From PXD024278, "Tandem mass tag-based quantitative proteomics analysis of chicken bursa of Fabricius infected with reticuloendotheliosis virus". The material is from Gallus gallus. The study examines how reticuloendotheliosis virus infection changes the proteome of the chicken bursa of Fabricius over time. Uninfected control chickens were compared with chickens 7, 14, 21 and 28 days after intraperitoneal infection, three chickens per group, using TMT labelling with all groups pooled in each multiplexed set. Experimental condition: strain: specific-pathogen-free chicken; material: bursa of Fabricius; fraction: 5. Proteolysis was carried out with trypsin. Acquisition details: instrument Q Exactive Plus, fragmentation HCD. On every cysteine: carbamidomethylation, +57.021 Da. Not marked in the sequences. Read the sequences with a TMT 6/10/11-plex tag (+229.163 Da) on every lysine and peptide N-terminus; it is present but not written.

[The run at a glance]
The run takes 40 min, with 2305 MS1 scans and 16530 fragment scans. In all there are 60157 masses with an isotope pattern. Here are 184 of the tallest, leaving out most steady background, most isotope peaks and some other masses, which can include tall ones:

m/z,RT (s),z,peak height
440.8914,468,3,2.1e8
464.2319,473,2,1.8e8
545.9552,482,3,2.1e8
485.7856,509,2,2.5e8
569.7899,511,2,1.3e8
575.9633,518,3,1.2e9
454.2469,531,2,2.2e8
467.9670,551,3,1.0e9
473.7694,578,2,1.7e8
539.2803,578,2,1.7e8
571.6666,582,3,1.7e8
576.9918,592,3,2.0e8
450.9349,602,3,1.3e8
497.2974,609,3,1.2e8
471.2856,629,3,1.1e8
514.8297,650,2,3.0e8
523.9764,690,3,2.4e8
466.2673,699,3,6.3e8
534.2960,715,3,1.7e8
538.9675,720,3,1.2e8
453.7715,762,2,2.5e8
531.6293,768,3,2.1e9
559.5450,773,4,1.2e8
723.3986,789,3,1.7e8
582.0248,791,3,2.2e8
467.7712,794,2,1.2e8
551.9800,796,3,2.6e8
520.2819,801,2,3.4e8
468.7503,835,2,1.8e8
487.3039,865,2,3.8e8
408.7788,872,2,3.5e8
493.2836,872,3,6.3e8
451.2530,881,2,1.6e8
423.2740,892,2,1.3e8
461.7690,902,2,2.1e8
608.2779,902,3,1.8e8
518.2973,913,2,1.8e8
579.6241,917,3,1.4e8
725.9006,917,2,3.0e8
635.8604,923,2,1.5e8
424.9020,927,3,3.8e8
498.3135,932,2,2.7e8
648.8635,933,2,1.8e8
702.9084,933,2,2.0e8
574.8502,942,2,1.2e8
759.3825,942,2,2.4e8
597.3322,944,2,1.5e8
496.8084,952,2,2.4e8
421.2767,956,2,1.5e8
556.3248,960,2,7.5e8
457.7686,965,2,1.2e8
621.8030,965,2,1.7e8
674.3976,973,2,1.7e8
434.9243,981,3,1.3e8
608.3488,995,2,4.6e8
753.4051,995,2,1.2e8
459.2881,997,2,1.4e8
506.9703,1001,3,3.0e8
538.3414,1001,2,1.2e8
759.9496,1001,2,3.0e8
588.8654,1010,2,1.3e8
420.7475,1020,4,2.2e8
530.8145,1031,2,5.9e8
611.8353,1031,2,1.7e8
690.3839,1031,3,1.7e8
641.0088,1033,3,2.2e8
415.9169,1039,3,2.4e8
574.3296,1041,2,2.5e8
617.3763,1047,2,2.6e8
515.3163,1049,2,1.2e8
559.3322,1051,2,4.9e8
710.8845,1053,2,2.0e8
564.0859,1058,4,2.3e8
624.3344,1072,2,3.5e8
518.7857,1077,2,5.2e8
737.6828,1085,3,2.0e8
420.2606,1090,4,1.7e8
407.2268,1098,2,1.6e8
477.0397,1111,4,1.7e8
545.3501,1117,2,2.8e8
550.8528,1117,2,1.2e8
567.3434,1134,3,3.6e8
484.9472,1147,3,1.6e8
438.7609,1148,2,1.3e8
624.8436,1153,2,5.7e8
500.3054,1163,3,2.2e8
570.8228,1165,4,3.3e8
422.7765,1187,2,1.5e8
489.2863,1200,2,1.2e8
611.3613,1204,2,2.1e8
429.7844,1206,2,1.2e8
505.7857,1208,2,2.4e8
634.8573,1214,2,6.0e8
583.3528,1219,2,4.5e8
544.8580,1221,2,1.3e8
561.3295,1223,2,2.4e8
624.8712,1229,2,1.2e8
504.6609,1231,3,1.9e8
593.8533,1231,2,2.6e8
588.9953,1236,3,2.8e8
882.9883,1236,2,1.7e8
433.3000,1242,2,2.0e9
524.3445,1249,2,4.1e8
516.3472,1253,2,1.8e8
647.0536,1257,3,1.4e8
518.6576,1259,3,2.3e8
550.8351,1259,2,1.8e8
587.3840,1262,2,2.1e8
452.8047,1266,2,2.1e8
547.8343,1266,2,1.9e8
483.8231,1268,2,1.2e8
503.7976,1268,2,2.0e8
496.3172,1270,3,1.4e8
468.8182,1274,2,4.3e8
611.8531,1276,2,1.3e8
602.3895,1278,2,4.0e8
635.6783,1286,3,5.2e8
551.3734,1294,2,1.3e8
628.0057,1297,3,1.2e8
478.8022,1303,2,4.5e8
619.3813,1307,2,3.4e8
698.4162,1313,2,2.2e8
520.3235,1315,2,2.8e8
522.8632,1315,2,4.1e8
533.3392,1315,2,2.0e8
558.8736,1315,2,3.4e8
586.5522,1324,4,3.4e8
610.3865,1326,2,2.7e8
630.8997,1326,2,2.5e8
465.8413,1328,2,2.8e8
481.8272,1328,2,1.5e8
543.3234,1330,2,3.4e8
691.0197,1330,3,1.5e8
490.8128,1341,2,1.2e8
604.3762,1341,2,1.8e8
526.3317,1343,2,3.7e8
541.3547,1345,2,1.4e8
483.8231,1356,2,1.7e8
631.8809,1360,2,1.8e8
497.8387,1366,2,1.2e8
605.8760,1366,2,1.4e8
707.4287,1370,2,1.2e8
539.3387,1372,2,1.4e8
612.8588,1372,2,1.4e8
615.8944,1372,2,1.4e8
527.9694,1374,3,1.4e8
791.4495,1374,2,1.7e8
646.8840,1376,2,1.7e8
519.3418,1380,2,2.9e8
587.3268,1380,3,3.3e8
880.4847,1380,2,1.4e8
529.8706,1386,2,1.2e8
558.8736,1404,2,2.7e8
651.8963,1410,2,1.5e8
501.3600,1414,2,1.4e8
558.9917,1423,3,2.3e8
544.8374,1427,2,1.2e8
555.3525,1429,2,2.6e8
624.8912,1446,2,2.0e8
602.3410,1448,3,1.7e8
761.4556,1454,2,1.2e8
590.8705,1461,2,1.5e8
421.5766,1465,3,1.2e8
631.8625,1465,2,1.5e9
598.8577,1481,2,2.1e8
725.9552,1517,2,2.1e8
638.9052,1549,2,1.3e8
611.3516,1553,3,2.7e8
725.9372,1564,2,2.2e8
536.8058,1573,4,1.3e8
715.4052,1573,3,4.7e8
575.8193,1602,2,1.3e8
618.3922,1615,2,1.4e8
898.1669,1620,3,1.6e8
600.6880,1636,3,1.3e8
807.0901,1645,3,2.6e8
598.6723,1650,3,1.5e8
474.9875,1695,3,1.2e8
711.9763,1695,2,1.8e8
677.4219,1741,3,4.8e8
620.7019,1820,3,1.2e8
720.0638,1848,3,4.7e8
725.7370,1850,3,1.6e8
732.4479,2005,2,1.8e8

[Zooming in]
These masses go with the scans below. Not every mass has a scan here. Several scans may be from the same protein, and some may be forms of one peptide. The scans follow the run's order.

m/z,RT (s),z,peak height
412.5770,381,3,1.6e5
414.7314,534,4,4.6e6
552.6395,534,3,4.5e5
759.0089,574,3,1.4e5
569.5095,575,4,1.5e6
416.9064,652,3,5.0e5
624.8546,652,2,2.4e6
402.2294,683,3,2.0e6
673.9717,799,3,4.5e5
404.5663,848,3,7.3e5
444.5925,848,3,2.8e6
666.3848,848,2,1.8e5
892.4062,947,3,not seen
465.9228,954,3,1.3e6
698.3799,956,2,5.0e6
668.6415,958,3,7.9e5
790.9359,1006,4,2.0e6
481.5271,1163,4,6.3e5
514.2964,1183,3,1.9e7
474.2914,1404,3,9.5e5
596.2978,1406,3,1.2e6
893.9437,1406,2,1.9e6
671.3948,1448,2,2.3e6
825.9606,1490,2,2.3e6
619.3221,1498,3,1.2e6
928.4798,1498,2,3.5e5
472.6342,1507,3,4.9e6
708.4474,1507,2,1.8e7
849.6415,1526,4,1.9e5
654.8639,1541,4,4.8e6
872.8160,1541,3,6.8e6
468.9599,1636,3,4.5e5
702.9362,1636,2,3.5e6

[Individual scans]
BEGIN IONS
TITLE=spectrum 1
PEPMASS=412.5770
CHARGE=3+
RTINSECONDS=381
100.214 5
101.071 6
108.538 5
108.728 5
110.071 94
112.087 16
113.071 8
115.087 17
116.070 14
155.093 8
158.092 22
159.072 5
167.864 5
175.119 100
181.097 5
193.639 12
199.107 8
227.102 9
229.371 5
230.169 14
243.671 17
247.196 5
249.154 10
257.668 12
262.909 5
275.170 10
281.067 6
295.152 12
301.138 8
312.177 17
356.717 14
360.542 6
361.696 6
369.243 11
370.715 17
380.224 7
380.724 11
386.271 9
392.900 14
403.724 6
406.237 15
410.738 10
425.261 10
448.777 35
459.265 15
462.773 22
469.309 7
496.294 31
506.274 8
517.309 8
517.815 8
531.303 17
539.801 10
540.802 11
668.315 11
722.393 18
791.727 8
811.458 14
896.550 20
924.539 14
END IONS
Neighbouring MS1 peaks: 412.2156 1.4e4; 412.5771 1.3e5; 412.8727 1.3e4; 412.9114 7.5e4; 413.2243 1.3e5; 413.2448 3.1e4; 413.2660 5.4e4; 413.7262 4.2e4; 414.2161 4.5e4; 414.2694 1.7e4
Candidate: RQPEAIHR (0.99)
Fragment matches: 175.119: y1, 110.071: imm. H, 496.294: y4, 462.773: b6(2+), 158.092: y1-17, 896.550: a6, 722.393: y6, 531.303: b7(2+), 312.177: y2, 370.715: b4(2+), 112.087: imm. R-17, 406.237: b5(2+), 230.169: tag ion, 924.539: b6, 811.458: b5, 295.152: y2-17, 257.668: b2(2+), 193.639: b1(2+), 249.154: b2-17(2+), 425.261: y3, 386.271: b1, 227.102: internal PE, 199.107: internal PE-28, 361.696: y6(2+), 101.071: imm. Q

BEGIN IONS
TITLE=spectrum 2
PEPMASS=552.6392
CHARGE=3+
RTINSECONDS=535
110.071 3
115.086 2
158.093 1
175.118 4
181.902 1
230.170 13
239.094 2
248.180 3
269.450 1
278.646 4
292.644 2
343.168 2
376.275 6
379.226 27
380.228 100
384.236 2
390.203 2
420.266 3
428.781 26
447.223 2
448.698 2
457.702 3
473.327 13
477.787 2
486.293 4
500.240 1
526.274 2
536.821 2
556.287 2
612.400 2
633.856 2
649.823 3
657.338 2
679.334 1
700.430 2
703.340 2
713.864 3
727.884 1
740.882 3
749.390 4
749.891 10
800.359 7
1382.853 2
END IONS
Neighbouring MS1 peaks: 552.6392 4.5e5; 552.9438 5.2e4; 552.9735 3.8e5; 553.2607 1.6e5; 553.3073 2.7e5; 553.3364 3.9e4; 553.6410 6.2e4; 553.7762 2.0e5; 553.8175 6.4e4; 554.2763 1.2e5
Candidate: CGHTN[+0.9840]NLRPK (0.99)
Fragment matches: 428.781: y5(2+), 473.327: y2, 230.170: tag ion, 800.359: b5, 376.275: y1, 486.293: y6(2+), 420.266: y5-17(2+), 110.071: imm. H, 457.702: b6(2+), 633.856: y9(2+), 556.287: a3, 390.203: b1, 447.223: b2, 384.236: internal NLR, 536.821: y7(2+), 292.644: b3(2+), 448.698: b6-18(2+), 343.168: b4(2+), 477.787: y6-17(2+), 612.400: y3-17

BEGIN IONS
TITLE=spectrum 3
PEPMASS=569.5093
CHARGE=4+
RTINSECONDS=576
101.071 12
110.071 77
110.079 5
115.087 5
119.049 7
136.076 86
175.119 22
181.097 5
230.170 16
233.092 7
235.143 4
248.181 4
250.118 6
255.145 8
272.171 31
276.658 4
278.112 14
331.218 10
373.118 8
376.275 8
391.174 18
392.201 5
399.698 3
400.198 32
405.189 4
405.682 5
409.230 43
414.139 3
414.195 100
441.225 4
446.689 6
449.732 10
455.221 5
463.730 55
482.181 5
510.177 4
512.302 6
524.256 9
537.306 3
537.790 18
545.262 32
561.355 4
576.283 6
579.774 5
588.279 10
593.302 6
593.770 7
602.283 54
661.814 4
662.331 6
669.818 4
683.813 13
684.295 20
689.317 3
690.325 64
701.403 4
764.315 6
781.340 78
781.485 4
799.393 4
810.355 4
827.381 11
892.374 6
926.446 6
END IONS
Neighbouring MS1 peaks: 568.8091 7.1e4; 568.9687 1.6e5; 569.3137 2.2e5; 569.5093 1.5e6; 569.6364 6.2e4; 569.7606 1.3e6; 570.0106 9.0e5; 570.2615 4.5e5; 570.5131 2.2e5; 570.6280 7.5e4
Candidate: DGSSNHVYNYQPCDHPR (0.99)
Fragment matches: 414.195: b6(2+), 136.076: imm. Y, 781.340: y6, 110.071: imm. H, 690.325: b5, 463.730: b7(2+), 602.283: b9(2+), 409.230: y3, 545.262: b8(2+), 400.198: internal HVY, 272.171: y2, 175.119: y1, 684.295: y5, 391.174: y6(2+), 230.170: tag ion, 278.112: internal YN, 683.813: b10(2+), 101.071: imm. Q, 827.381: b6, 524.256: y4, 373.118: internal PCD, 255.145: y2-17, 593.770: b9-17(2+), 764.315: y6-17, 576.283: b4, 892.374: y7-17, 662.331: a5, 926.446: b7, 446.689: y7-17(2+), 250.118: internal YN-28, 405.682: b6-17(2+), 392.201: y3-17, 455.221: b7-17(2+), 810.355: b6-17, 799.393: a6, 510.177: internal PCDH, 405.189: b6-18(2+)

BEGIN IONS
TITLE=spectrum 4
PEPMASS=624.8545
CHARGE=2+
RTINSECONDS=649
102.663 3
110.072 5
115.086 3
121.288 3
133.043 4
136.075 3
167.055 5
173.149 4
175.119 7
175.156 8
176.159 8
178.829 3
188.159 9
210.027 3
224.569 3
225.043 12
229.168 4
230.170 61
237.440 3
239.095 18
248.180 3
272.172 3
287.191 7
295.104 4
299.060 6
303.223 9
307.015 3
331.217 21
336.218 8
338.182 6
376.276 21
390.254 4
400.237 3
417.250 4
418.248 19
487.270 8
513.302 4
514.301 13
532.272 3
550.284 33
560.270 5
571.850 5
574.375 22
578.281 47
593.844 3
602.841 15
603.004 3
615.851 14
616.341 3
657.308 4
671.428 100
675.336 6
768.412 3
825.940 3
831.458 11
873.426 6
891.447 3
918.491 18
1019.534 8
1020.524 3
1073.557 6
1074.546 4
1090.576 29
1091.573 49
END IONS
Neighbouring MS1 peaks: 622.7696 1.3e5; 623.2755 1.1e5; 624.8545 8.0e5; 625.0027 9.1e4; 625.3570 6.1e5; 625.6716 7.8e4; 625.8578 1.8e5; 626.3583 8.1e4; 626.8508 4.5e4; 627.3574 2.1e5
Candidate: TSCPPTK (0.98)
Fragment matches: 671.428: y4, 230.170: tag ion, 578.281: b3, 550.284: a3, 574.375: y3, 376.276: y1, 331.217: b1, 418.248: b2, 918.491: y6, 615.851: prec-18(2+), 831.458: y5, 303.223: a1, 336.218: y4(2+), 675.336: b4, 873.426: b6, 560.270: b3-18, 133.043: imm. C(cam), 390.254: a2, 616.341: prec-17(2+), 400.237: b2-18

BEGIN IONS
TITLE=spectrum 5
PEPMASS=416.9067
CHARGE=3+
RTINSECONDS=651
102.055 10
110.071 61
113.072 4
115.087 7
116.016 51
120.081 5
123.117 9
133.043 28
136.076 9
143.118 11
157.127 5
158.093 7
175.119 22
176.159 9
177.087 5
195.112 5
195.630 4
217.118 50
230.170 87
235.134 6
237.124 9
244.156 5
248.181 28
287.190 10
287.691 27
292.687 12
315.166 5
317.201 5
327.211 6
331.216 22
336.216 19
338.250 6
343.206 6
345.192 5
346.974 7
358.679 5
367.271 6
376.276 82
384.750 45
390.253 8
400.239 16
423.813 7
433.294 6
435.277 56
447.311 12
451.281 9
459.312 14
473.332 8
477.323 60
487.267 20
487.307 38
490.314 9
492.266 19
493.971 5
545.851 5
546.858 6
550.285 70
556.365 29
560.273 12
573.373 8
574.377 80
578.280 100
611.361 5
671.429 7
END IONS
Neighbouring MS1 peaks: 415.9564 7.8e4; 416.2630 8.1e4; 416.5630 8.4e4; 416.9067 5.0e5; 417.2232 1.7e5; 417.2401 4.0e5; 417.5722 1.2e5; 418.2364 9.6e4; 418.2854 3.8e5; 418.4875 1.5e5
The same neutral mass as scan 4, at another charge and at about the same time. Recurring here: scan 4's b1, b3, y1, y3, y4 and y4(2+).
Candidate: TSCPPTK (0.98)
Fragment matches: 578.280: b3, 230.170: tag ion, 376.276: y1, 574.377: y3, 550.285: a3, 477.323: y2, 556.365: y3-18, 133.043: imm. C(cam), 287.691: y3(2+), 331.216: b1, 336.216: y4(2+), 400.239: b2-18, 459.312: y2-18, 560.273: b3-18, 390.253: a2, 671.429: y4, 327.211: y4-18(2+), 195.112: internal PP

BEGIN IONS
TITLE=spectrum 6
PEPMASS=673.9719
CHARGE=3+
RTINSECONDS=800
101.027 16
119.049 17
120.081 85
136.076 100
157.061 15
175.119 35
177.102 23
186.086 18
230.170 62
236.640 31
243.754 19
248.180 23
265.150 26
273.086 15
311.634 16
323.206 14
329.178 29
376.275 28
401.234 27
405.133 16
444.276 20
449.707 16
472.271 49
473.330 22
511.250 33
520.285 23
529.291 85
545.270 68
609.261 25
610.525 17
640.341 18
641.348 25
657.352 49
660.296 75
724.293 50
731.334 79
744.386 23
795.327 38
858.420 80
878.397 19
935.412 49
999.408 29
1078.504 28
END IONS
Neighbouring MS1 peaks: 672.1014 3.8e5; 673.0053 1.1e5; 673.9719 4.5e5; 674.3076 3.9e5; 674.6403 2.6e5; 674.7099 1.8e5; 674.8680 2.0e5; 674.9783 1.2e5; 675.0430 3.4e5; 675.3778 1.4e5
Candidate: GNAGQSNYGFAN[+0.9840]SAM[+15.9949]ER (0.98)
Fragment matches: 136.076: imm. Y, 120.081: imm. F, 529.291: b4, 858.420: b7, 731.334: y7-64, 660.296: y6-64, 545.270: y5-64, 230.170: tag ion, 724.293: y6, 472.271: b3, 657.352: b5, 795.327: y7, 175.119: y1, 999.408: y9, 1078.504: b9, 401.234: b2, 609.261: y5, 744.386: b6, 444.276: a3, 878.397: y8-64, 186.086: internal NA

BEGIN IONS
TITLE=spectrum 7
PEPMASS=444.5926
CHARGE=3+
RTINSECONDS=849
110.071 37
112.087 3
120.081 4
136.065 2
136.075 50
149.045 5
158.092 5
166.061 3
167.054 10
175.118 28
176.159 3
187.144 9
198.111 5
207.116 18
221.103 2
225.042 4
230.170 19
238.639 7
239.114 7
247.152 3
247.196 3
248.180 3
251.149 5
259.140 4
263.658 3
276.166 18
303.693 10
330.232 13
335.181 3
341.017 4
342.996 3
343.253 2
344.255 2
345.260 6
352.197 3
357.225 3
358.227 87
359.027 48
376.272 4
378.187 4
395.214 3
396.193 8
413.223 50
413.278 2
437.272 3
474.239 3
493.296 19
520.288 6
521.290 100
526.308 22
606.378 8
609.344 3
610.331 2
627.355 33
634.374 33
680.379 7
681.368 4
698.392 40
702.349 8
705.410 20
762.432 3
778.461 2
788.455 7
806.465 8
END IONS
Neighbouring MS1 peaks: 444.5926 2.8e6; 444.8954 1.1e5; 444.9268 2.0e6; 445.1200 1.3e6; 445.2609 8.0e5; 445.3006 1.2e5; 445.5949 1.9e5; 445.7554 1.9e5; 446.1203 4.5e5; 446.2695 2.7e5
Candidate: QYIATIHTR (0.99)
Fragment matches: 521.290: b2, 358.227: b1, 413.223: y3, 136.075: imm. Y, 698.392: y6, 110.071: imm. H, 627.355: y5, 634.374: b3, 175.118: y1, 526.308: y4, 705.410: b4, 493.296: a2, 230.170: tag ion, 207.116: y3(2+), 276.166: y2, 330.232: a1, 606.378: a3, 806.465: b5, 239.114: internal HT, 788.455: b5-18, 680.379: y6-18, 520.288: b7-17(2+), 251.149: internal IH, 198.111: y3-18(2+), 158.092: y1-17, 681.368: y6-17, 259.140: y2-17, 395.214: y3-18, 263.658: y4(2+), 112.087: imm. R-17, 352.197: internal TIH, 609.344: y5-18, 610.331: y5-17, 221.103: internal HT-18, 778.461: a5

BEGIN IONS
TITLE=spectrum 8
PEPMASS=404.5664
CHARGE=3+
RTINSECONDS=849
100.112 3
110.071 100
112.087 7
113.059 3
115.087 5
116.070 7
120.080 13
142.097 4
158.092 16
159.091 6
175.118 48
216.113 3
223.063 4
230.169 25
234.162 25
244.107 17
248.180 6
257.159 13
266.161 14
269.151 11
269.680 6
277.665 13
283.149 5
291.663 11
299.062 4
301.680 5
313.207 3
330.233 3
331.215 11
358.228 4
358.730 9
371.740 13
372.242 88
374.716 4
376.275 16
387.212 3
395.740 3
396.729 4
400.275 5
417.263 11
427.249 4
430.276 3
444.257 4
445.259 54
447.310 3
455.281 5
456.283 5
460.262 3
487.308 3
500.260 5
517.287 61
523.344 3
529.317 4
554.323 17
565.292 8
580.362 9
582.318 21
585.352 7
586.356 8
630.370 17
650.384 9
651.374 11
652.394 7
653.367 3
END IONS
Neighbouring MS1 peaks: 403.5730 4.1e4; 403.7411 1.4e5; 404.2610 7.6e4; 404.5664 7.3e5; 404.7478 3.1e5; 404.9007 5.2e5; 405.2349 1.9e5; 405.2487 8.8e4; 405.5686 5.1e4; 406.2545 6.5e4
Candidate: TNHIGWVR (0.99)
Fragment matches: 110.071: imm. H, 517.287: y4, 445.259: b2, 175.118: y1, 230.169: tag ion, 582.318: b3, 554.323: a3, 244.107: internal GW, 630.370: y5, 158.092: y1-17, 257.159: y2-17, 331.215: b1, 291.663: b3(2+), 417.263: a2, 565.292: b3-17, 112.087: imm. R-17, 159.091: imm. W, 500.260: y4-17, 283.149: b3-17(2+), 427.249: b2-18, 216.113: internal GW-28, 460.262: y3

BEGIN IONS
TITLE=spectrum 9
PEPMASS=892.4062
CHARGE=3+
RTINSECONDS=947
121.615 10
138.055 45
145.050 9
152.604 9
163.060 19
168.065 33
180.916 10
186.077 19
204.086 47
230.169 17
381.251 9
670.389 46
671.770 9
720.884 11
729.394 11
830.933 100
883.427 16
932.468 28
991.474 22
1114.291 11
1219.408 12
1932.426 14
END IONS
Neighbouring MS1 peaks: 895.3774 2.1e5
Candidate: not identified

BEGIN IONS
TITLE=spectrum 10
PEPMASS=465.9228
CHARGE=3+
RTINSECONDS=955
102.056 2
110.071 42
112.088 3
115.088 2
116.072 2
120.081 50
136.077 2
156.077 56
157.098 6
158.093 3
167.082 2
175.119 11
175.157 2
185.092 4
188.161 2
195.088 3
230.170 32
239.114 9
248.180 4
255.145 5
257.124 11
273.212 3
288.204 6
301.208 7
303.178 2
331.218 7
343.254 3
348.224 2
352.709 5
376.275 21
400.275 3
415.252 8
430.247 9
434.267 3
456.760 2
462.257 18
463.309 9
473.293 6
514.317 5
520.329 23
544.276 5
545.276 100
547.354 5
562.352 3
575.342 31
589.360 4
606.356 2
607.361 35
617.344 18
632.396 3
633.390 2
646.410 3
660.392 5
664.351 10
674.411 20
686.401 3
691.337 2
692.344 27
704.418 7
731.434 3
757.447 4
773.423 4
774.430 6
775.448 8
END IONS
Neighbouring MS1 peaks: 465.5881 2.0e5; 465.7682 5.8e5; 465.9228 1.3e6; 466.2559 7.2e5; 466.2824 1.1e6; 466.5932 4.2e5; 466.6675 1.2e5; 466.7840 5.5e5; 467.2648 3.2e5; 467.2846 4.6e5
Candidate: AEDFPSGSK (0.99)
Fragment matches: 545.276: b3, 120.081: imm. F, 607.361: y4, 230.170: tag ion, 692.344: b4, 520.329: y3, 376.275: y1, 664.351: a4, 463.309: y2, 430.247: b2, 704.418: y5, 301.208: b1, 157.098: internal PS-28, 352.709: y5(2+), 185.092: internal PS, 686.401: y5-18, 273.212: a1, 167.082: internal PS-18, 102.056: imm. E

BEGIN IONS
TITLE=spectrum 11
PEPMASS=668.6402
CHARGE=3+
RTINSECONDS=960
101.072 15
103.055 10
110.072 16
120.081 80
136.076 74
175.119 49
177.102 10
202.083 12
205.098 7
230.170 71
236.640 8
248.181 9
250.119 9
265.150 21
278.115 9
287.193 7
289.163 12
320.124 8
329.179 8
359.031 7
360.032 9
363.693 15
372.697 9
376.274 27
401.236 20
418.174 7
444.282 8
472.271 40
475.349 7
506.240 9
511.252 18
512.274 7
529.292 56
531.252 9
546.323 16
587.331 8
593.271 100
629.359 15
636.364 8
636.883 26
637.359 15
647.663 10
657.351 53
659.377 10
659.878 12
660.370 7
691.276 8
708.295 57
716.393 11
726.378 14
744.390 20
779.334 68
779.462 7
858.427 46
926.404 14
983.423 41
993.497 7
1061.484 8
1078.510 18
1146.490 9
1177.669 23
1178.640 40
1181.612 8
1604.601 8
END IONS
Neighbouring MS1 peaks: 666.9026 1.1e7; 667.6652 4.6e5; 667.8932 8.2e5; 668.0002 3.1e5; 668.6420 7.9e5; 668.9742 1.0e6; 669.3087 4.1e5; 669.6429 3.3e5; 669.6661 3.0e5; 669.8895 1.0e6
Against scan 6, this peptide measures about 16.00 Da lighter. Shared peaks include that scan's b2, b3, b4, b5, b6, b7, b9 and y1. Shifted by that mass: that scan's y5 to 593.271, y6 to 708.295, y7 to 779.334, y9 to 983.423.
Candidate: GNAGQSNYGFAN[+0.9840]SAMER (0.99)
Fragment matches: 593.271: y5, 120.081: imm. F, 136.076: imm. Y, 230.170: tag ion, 779.334: y7, 708.295: y6, 529.292: b4, 657.351: b5, 175.119: y1, 858.427: b7, 983.423: y9, 472.271: b3, 401.236: b2, 744.390: b6, 1078.510: b9, 629.359: a5, 101.072: imm. Q, 726.378: b6-18, 926.404: y8, 202.083: internal SN, 716.393: a6, 177.102: internal GF-28, 250.119: internal NY-28, 1146.490: y10, 278.115: internal NY, 506.240: y4, 691.276: y6-17, 444.282: a3, 1061.484: b9-17, 287.193: b1, 418.174: y3-17, 205.098: internal GF

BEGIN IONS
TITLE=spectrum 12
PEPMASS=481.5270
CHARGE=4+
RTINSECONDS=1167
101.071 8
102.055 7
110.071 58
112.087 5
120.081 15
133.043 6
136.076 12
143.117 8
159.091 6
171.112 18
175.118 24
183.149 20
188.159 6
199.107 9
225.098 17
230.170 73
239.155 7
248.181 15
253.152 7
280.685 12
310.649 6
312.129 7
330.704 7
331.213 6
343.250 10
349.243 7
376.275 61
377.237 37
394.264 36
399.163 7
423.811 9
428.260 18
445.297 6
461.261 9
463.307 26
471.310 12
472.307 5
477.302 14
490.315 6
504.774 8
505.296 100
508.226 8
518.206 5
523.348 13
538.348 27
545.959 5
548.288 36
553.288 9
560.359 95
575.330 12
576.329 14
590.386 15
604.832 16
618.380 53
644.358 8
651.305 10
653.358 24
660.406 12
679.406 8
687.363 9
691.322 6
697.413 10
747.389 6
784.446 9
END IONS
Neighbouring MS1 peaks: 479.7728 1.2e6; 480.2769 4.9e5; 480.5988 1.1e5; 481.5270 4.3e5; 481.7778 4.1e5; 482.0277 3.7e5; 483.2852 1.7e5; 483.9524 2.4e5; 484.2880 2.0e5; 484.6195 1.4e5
Candidate: FQLPISSHSHPSK (0.99)
Fragment matches: 505.296: b2, 560.359: y3, 230.170: tag ion, 376.275: y1, 110.071: imm. H, 618.380: b3, 377.237: b1, 548.288: y8(2+), 463.307: y2, 653.358: y10(2+), 225.098: internal SH, 604.832: y9(2+), 120.081: imm. F, 590.386: a3, 477.302: a2, 280.685: y3(2+), 697.413: y4, 461.261: y6(2+), 784.446: y5, 644.358: y10-18(2+), 101.071: imm. Q, 504.774: y7(2+), 679.406: y4-18, 349.243: a1, 399.163: internal SSHS, 312.129: internal SSH, 445.297: y2-18

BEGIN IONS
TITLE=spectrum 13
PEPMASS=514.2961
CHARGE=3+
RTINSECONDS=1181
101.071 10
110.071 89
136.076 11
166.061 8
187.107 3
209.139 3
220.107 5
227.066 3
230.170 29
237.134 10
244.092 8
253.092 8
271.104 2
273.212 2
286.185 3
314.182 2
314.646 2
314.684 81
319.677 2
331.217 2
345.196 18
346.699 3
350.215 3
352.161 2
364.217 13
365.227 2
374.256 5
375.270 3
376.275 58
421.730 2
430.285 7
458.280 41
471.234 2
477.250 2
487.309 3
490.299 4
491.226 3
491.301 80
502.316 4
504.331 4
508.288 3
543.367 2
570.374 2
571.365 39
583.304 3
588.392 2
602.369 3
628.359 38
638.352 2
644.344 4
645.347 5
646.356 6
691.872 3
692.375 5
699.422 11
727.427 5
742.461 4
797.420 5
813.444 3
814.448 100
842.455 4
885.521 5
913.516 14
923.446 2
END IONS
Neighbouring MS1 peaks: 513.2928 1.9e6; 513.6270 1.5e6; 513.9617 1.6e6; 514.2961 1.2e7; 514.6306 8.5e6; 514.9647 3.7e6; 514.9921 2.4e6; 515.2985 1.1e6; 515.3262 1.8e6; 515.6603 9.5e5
Candidate: DLLQDVHDK (0.99)
Fragment matches: 814.448: b5, 110.071: imm. H, 314.684: y3(2+), 491.301: y2, 376.275: y1, 458.280: b2, 571.365: b3, 628.359: y3, 230.170: tag ion, 345.196: b1, 913.516: b6, 364.217: y4(2+), 699.422: b4, 101.071: imm. Q, 237.134: internal VH, 253.092: internal HD, 244.092: internal QD, 430.285: a2, 727.427: y4, 797.420: b5-17, 885.521: a6, 842.455: y5, 209.139: internal VH-28, 583.304: b8(2+), 508.288: prec-18(3+), 543.367: a3, 477.250: y6-17(2+), 421.730: y5(2+), 352.161: internal DVH

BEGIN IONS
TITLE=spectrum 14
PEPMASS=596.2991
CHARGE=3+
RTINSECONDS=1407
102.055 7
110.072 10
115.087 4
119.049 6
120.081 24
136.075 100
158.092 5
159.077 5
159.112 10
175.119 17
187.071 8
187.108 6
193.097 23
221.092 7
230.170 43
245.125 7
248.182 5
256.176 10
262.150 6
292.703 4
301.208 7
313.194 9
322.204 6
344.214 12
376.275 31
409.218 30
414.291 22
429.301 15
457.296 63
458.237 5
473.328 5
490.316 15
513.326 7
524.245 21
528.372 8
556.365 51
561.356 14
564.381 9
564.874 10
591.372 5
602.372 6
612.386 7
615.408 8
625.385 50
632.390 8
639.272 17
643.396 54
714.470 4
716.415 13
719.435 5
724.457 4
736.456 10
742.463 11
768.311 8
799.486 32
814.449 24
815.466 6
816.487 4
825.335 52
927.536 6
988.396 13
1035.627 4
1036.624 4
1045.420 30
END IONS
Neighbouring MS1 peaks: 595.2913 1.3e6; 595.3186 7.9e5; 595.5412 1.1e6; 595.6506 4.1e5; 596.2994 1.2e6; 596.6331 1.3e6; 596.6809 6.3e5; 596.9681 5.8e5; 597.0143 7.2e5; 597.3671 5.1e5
Candidate: GGLVSVGYGEDDFSR (0.99)
Fragment matches: 136.075: imm. Y, 457.296: b3, 643.396: b5, 825.335: y7, 556.365: b4, 625.385: b5-18, 230.170: tag ion, 799.486: b7, 409.218: y3, 1045.420: y9, 120.081: imm. F, 193.097: internal GY-28, 524.245: y4, 639.272: y5, 175.119: y1, 429.301: a3, 988.396: y8, 344.214: b2, 742.463: b6, 159.112: internal VS-28, 768.311: y6, 187.071: internal GE, 528.372: a4, 102.055: imm. E, 221.092: internal GY, 245.125: y2-17, 262.150: y2, 187.108: internal VS, 159.077: internal GE-28, 158.092: y1-17, 714.470: a6, 724.457: b6-18

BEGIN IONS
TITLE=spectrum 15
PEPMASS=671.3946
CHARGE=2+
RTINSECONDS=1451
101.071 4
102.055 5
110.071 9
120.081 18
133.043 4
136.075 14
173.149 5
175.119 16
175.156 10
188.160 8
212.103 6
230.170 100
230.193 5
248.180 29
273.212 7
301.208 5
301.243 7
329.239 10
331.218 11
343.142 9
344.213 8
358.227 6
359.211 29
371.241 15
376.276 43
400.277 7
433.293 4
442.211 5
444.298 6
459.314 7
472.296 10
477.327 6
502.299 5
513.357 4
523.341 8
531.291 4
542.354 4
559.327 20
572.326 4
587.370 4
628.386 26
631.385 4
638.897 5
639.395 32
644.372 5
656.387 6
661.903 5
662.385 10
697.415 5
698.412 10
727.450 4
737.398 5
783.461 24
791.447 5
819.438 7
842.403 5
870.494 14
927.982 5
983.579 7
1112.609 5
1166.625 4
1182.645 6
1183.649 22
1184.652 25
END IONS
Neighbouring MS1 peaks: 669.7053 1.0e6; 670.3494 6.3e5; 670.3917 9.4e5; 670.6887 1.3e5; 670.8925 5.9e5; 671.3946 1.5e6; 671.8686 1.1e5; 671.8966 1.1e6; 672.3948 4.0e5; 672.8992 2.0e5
Candidate: EISPYFK (0.98)
Fragment matches: 230.170: tag ion, 376.276: y1, 359.211: b1, 628.386: a4, 783.461: y4, 559.327: b3, 120.081: imm. F, 136.075: imm. Y, 870.494: y5, 331.218: a1, 472.296: b2, 662.385: prec-18(2+), 523.341: y2, 819.438: b5, 983.579: y6, 444.298: a2, 656.387: b4, 791.447: a5, 102.055: imm. E

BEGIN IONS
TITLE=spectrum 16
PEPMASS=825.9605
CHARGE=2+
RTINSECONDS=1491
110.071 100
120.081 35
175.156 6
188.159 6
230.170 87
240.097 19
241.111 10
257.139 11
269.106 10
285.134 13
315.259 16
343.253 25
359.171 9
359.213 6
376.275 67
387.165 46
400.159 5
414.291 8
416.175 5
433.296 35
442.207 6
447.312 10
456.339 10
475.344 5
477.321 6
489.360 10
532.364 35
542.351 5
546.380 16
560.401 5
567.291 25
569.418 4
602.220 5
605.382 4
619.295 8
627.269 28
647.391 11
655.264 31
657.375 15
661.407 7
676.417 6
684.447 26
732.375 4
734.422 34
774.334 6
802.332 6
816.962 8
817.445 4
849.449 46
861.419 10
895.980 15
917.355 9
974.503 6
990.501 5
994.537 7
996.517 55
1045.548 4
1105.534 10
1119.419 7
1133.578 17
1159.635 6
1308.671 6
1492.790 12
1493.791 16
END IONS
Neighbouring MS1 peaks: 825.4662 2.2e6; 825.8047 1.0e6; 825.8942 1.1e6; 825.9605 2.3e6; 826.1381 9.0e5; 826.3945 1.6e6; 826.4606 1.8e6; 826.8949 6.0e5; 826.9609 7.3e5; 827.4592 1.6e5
Candidate: IAQDAFDDAVK (0.99)
Fragment matches: 230.170: tag ion, 376.275: y1, 120.081: imm. F, 343.253: b1, 315.259: a1, 546.380: y3, 657.375: b4, 1105.534: b8, 414.291: b2, 661.407: y4, 994.537: y7, 1308.671: y10, 542.351: b3, 990.501: b7, 475.344: y2, 817.445: prec-17(2+)

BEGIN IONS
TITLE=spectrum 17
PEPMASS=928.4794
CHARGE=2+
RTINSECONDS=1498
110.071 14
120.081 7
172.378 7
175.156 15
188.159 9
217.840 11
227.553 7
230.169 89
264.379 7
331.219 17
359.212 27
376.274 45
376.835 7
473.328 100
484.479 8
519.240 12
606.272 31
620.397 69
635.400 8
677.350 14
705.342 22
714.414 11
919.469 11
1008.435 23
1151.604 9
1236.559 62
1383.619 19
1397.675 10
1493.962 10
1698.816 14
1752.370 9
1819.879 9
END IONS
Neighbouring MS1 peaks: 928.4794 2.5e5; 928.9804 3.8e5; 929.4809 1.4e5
Candidate: ECSVTSDIDFPK (0.99)
Fragment matches: 473.328: y2, 230.169: tag ion, 620.397: y3, 1236.559: b9, 376.274: y1, 606.272: b3, 359.212: b1, 1008.435: b7, 705.342: b4, 1383.619: b10, 331.219: a1, 677.350: a4, 519.240: b2, 919.469: prec-18(2+), 1151.604: y8, 120.081: imm. F

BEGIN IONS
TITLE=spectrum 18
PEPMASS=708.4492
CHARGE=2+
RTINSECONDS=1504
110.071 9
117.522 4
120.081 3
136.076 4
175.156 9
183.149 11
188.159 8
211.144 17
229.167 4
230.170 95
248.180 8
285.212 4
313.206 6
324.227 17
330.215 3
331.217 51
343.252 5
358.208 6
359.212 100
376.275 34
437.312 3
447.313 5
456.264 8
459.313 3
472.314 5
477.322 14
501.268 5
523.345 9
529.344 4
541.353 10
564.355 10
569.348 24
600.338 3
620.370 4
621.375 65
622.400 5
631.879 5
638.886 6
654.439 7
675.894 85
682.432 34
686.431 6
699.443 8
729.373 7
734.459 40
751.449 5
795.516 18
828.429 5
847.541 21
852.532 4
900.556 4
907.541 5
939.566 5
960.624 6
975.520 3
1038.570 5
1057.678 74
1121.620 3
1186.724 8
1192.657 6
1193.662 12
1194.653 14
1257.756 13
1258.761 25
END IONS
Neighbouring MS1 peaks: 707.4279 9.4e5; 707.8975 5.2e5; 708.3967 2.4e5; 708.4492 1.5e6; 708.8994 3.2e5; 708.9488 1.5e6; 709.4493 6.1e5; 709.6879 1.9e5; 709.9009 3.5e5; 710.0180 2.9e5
Candidate: EPLLIGSTK (0.99)
Fragment matches: 359.212: b1, 230.170: tag ion, 1057.678: y8, 621.375: y4, 331.217: a1, 734.459: y5, 682.432: b4, 376.275: y1, 569.348: b3, 847.541: y6, 795.516: b5, 211.144: internal PL, 324.227: internal PLL, 477.322: y2, 183.149: internal PL-28, 564.355: y3, 541.353: a3, 456.264: b2, 699.443: prec-18(2+), 654.439: a4, 960.624: y7, 939.566: b7, 852.532: b6, 529.344: y8(2+), 437.312: internal PLLI, 459.313: y2-18

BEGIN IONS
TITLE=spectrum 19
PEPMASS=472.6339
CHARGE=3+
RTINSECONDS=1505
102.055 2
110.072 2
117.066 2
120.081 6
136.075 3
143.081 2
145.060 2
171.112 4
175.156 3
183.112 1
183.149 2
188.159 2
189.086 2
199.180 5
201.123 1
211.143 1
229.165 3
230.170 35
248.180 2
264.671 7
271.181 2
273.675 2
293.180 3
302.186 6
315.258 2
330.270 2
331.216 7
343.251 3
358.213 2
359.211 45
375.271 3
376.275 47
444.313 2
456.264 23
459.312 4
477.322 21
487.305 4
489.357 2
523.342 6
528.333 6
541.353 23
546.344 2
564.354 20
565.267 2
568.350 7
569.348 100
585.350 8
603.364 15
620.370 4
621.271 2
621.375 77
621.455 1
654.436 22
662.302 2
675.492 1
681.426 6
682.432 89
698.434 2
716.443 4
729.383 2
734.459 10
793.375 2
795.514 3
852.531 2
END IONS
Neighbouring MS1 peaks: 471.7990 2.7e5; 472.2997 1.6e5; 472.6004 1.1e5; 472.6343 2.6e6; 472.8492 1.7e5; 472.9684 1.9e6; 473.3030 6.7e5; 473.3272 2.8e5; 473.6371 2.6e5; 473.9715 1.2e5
The same neutral mass as scan 18, at another charge and at about the same time. Shared peaks include that scan's b4, b5, b6, y1, y2, y3, y4 and y5.
Candidate: EPLLIGSTK (0.99)
Fragment matches: 569.348: b3, 682.432: b4, 621.375: y4, 376.275: y1, 359.211: b1, 230.170: tag ion, 541.353: a3, 456.264: b2, 654.436: a4, 477.322: y2, 564.354: y3, 603.364: y4-18, 734.459: y5, 331.216: a1, 302.186: y4-18(2+), 171.112: internal IG, 459.312: y2-18, 716.443: y5-18, 795.514: b5, 273.675: y3-18(2+), 145.060: internal GS, 852.531: b6, 189.086: internal ST, 546.344: y3-18, 117.066: internal GS-28, 102.055: imm. E, 183.149: internal PL-28, 211.143: internal PL

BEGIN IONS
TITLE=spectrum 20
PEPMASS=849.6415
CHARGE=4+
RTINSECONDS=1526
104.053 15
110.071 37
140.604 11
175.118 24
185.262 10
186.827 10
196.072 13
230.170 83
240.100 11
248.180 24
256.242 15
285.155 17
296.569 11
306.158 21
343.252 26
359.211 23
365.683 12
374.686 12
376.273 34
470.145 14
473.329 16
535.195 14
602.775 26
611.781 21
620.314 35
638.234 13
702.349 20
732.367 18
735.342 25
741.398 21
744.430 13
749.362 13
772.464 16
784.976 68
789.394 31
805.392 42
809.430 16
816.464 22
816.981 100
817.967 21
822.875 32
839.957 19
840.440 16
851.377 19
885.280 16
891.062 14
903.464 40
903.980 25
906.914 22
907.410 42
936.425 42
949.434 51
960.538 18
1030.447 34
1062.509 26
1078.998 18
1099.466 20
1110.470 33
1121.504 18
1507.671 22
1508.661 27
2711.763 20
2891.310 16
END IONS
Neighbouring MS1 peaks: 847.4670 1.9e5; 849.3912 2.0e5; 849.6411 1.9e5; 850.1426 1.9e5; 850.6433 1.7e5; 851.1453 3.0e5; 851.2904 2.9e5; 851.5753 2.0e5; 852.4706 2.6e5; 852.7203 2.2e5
Candidate: IM[+15.9949]EEGMGQTISCPAHGCDILVDDNTVMR selected as M+1 (0.75) or IMEEGM[+15.9949]GQTISCPAHGCDILVDDNTVMR selected as M+1 (0.25)
Fragment matches (top candidate): 230.170: tag ion, 949.434: y8, 907.410: y16(2+) M+1, 936.425: b6, 805.392: b5, 110.071: imm. H, 620.314: y5, 1030.447: y18(2+), 1110.470: b18(2+), 822.875: y14(2+), 1508.661: y13 M+1, 1062.509: y9, 343.252: b1, 735.342: y6, 175.118: y1, 1507.671: y13, 906.914: y16(2+), 306.158: y2, 741.398: b5-64, 1121.504: b8, 104.053: imm. M, 470.145: internal HGCD, 638.234: internal PAHGCD

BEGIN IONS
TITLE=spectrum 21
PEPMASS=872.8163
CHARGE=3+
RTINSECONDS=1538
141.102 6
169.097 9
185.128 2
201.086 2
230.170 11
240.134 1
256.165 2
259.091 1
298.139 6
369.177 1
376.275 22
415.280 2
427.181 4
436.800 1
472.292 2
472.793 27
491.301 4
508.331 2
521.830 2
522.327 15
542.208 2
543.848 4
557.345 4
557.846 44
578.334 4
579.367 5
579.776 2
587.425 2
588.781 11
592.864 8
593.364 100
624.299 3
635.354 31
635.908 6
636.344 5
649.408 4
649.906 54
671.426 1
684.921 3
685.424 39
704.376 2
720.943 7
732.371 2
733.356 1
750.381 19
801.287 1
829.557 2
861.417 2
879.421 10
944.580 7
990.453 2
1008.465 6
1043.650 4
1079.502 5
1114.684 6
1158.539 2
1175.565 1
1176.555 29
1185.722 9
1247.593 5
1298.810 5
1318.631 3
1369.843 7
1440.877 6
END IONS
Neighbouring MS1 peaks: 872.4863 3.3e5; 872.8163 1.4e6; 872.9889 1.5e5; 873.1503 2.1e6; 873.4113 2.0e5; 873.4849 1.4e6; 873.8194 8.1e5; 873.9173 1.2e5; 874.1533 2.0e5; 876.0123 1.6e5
Candidate: KLEDVAALAAPAEEN[+0.9840]GSDK (0.98)
Fragment matches: 593.364: b7(2+), 649.906: b8(2+), 557.846: b6(2+), 685.424: b9(2+), 635.354: y4, 1176.555: y9, 472.793: b4(2+), 376.275: y1, 750.381: y5, 522.327: b5(2+), 230.170: tag ion, 588.781: y9(2+), 879.421: y6, 169.097: internal AP, 1185.722: b7, 720.943: b10(2+), 944.580: b4, 1369.843: b9, 1008.465: y7, 298.139: internal PAE, 1440.877: b10, 1114.684: b6, 141.102: internal AP-28, 1079.502: y8, 1298.810: b8, 1247.593: y10, 578.334: y3, 427.181: internal PAEE, 491.301: y2, 1043.650: b5, 1318.631: y11, 624.299: y10(2+), 1158.539: y9-18, 861.417: y6-18, 542.208: internal PAEEN[+0.9840], 587.425: b1, 415.280: b3(2+), 990.453: y7-18, 185.128: internal AL, 579.776: y9-18(2+), 732.371: y5-18, 829.557: b3, 256.165: internal AAL, 201.086: internal AE, 733.356: y5-17, 240.134: internal AAP, 369.177: internal APAE, 259.091: internal EE

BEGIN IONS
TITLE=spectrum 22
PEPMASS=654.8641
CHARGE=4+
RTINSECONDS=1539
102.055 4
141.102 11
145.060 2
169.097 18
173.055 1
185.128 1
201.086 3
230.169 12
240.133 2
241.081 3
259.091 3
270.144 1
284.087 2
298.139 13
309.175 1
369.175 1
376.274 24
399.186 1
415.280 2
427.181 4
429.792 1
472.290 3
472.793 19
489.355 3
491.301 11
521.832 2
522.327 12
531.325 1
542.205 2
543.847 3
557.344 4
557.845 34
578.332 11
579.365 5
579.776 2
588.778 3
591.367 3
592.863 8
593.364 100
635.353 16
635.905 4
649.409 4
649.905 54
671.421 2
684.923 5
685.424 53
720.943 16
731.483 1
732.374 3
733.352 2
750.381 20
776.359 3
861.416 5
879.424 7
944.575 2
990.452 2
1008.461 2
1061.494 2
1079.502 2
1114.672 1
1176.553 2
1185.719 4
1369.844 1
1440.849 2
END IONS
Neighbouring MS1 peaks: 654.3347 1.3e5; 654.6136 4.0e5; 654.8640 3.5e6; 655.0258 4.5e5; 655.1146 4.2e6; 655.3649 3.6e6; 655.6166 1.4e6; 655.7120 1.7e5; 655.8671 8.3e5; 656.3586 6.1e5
The same neutral mass as scan 21, in a different charge state and at about the same time. Shared peaks include that scan's y3, y4, y5, y6, y7, y8, y9 and y9(2+).
Candidate: KLEDVAALAAPAEEN[+0.9840]GSDK (0.99)
Fragment matches: 593.364: b7(2+), 649.905: b8(2+), 685.424: b9(2+), 557.845: b6(2+), 376.274: y1, 750.381: y5, 472.793: b4(2+), 169.097: internal AP, 720.943: b10(2+), 635.353: y4, 298.139: internal PAE, 522.327: b5(2+), 230.169: tag ion, 491.301: y2, 141.102: internal AP-28, 578.332: y3, 879.424: y6, 861.416: y6-18, 102.055: imm. E, 427.181: internal PAEE, 1185.719: b7, 588.778: y9(2+), 241.081: internal EE-18, 201.086: internal AE, 732.374: y5-18, 259.091: internal EE, 990.452: y7-18, 579.776: y9-18(2+), 542.205: internal PAEEN[+0.9840], 1008.461: y7, 944.575: b4, 1079.502: y8, 733.352: y5-17, 1176.553: y9, 415.280: b3(2+), 145.060: internal GS, 240.133: internal AAP, 1061.494: y8-18, 1369.844: b9, 185.128: internal AL, 173.055: internal N[+0.9840]G, 309.175: y4-18(2+), 369.175: internal APAE

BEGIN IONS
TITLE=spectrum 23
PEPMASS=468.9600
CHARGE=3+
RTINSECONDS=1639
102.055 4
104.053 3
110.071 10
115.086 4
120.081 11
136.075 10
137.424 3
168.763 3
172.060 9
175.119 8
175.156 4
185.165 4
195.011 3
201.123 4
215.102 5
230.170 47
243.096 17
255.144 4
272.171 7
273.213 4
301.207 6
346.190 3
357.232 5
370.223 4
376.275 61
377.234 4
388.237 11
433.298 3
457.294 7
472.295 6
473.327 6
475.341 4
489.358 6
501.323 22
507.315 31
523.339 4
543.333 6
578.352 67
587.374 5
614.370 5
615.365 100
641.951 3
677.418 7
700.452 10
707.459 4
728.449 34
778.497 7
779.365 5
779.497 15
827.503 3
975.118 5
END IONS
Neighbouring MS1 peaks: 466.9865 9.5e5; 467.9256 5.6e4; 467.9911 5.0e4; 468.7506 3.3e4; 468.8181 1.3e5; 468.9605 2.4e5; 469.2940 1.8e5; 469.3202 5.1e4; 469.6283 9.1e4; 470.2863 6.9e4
Candidate: ASLNLVAMK (0.99)
Fragment matches: 615.365: b4, 578.352: y3, 376.275: y1, 230.170: tag ion, 728.449: b5, 507.315: y2, 501.323: b3, 388.237: b2, 700.452: a5, 677.418: y4, 473.327: a3, 301.207: b1, 587.374: a4, 201.123: internal SL, 273.213: a1, 104.053: imm. M

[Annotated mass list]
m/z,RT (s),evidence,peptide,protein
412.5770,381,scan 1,RQPEAIHR,NUP205
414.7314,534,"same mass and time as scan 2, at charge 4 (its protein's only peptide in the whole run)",CGHTN[+0.9840]NLRPK,UBA52 (rests on one peptide)
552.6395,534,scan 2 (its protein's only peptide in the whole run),CGHTN[+0.9840]NLRPK,UBA52 (rests on one peptide)
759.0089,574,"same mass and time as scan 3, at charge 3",DGSSNHVYNYQPCDHPR,EZH2
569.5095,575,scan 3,DGSSNHVYNYQPCDHPR,EZH2
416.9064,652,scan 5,TSCPPTK,FASN
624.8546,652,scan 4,TSCPPTK,FASN
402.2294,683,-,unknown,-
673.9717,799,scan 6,GNAGQSNYGFAN[+0.9840]SAM[+15.9949]ER,FASN
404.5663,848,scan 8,TNHIGWVR,FMNL2
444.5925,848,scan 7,QYIATIHTR,NUP205
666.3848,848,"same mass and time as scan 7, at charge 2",QYIATIHTR,NUP205
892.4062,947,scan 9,unknown,-
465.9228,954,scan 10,AEDFPSGSK,FASN
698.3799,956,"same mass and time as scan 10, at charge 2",AEDFPSGSK,FASN
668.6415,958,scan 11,GNAGQSNYGFAN[+0.9840]SAMER,FASN
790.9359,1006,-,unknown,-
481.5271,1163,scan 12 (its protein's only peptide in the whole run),FQLPISSHSHPSK,PIK3R4 (rests on one peptide)
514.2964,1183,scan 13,DLLQDVHDK,NUP205
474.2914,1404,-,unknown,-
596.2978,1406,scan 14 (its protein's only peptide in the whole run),GGLVSVGYGEDDFSR,SAP30BP (rests on one peptide)
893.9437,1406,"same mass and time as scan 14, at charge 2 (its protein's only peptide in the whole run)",GGLVSVGYGEDDFSR,SAP30BP (rests on one peptide)
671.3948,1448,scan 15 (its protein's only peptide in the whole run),EISPYFK,SNTA1 (rests on one peptide)
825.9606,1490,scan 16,IAQDAFDDAVK,FMNL2
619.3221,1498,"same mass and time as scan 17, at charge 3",ECSVTSDIDFPK,EZH2
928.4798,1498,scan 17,ECSVTSDIDFPK,EZH2
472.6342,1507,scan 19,EPLLIGSTK,FASN
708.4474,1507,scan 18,EPLLIGSTK,FASN
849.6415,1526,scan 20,IM[+15.9949]EEGMGQTISCPAHGCDILVDDNTVMR selected as M+1 (site uncertain),ARIH1
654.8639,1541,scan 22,KLEDVAALAAPAEEN[+0.9840]GSDK,PPM1G
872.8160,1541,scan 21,KLEDVAALAAPAEEN[+0.9840]GSDK,PPM1G
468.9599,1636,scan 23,ASLNLVAMK,FASN
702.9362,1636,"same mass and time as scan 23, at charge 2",ASLNLVAMK,FASN

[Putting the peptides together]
- Scans 1, 7 and 13: 3 peptides of Nucleoporin 205 (NUP205, E1BV83). These scans cover residues 31-38, 305-313 and 1314-1322 of its 2014 residues.
- Scans 3 and 17: 2 peptides of Histone-lysine N-methyltransferase EZH2 (EZH2, A0A8V0Y617). These scans cover residues 111-122 and 540-556 of its 775 residues.
- Scans 4, 5, 6, 10, 11, 18, 19 and 23: 5 peptides of Fatty acid synthase (FASN, P12276). These scans cover residues 318-326, 846-854, 1389-1397, 1882-1888 and 2030-2046 of its 2512 residues.
- Scans 8 and 16: 2 peptides of Formin like 2 (FMNL2, A0A8V0Y6K9). These scans cover residues 116-123 and 949-959 of its 1089 residues.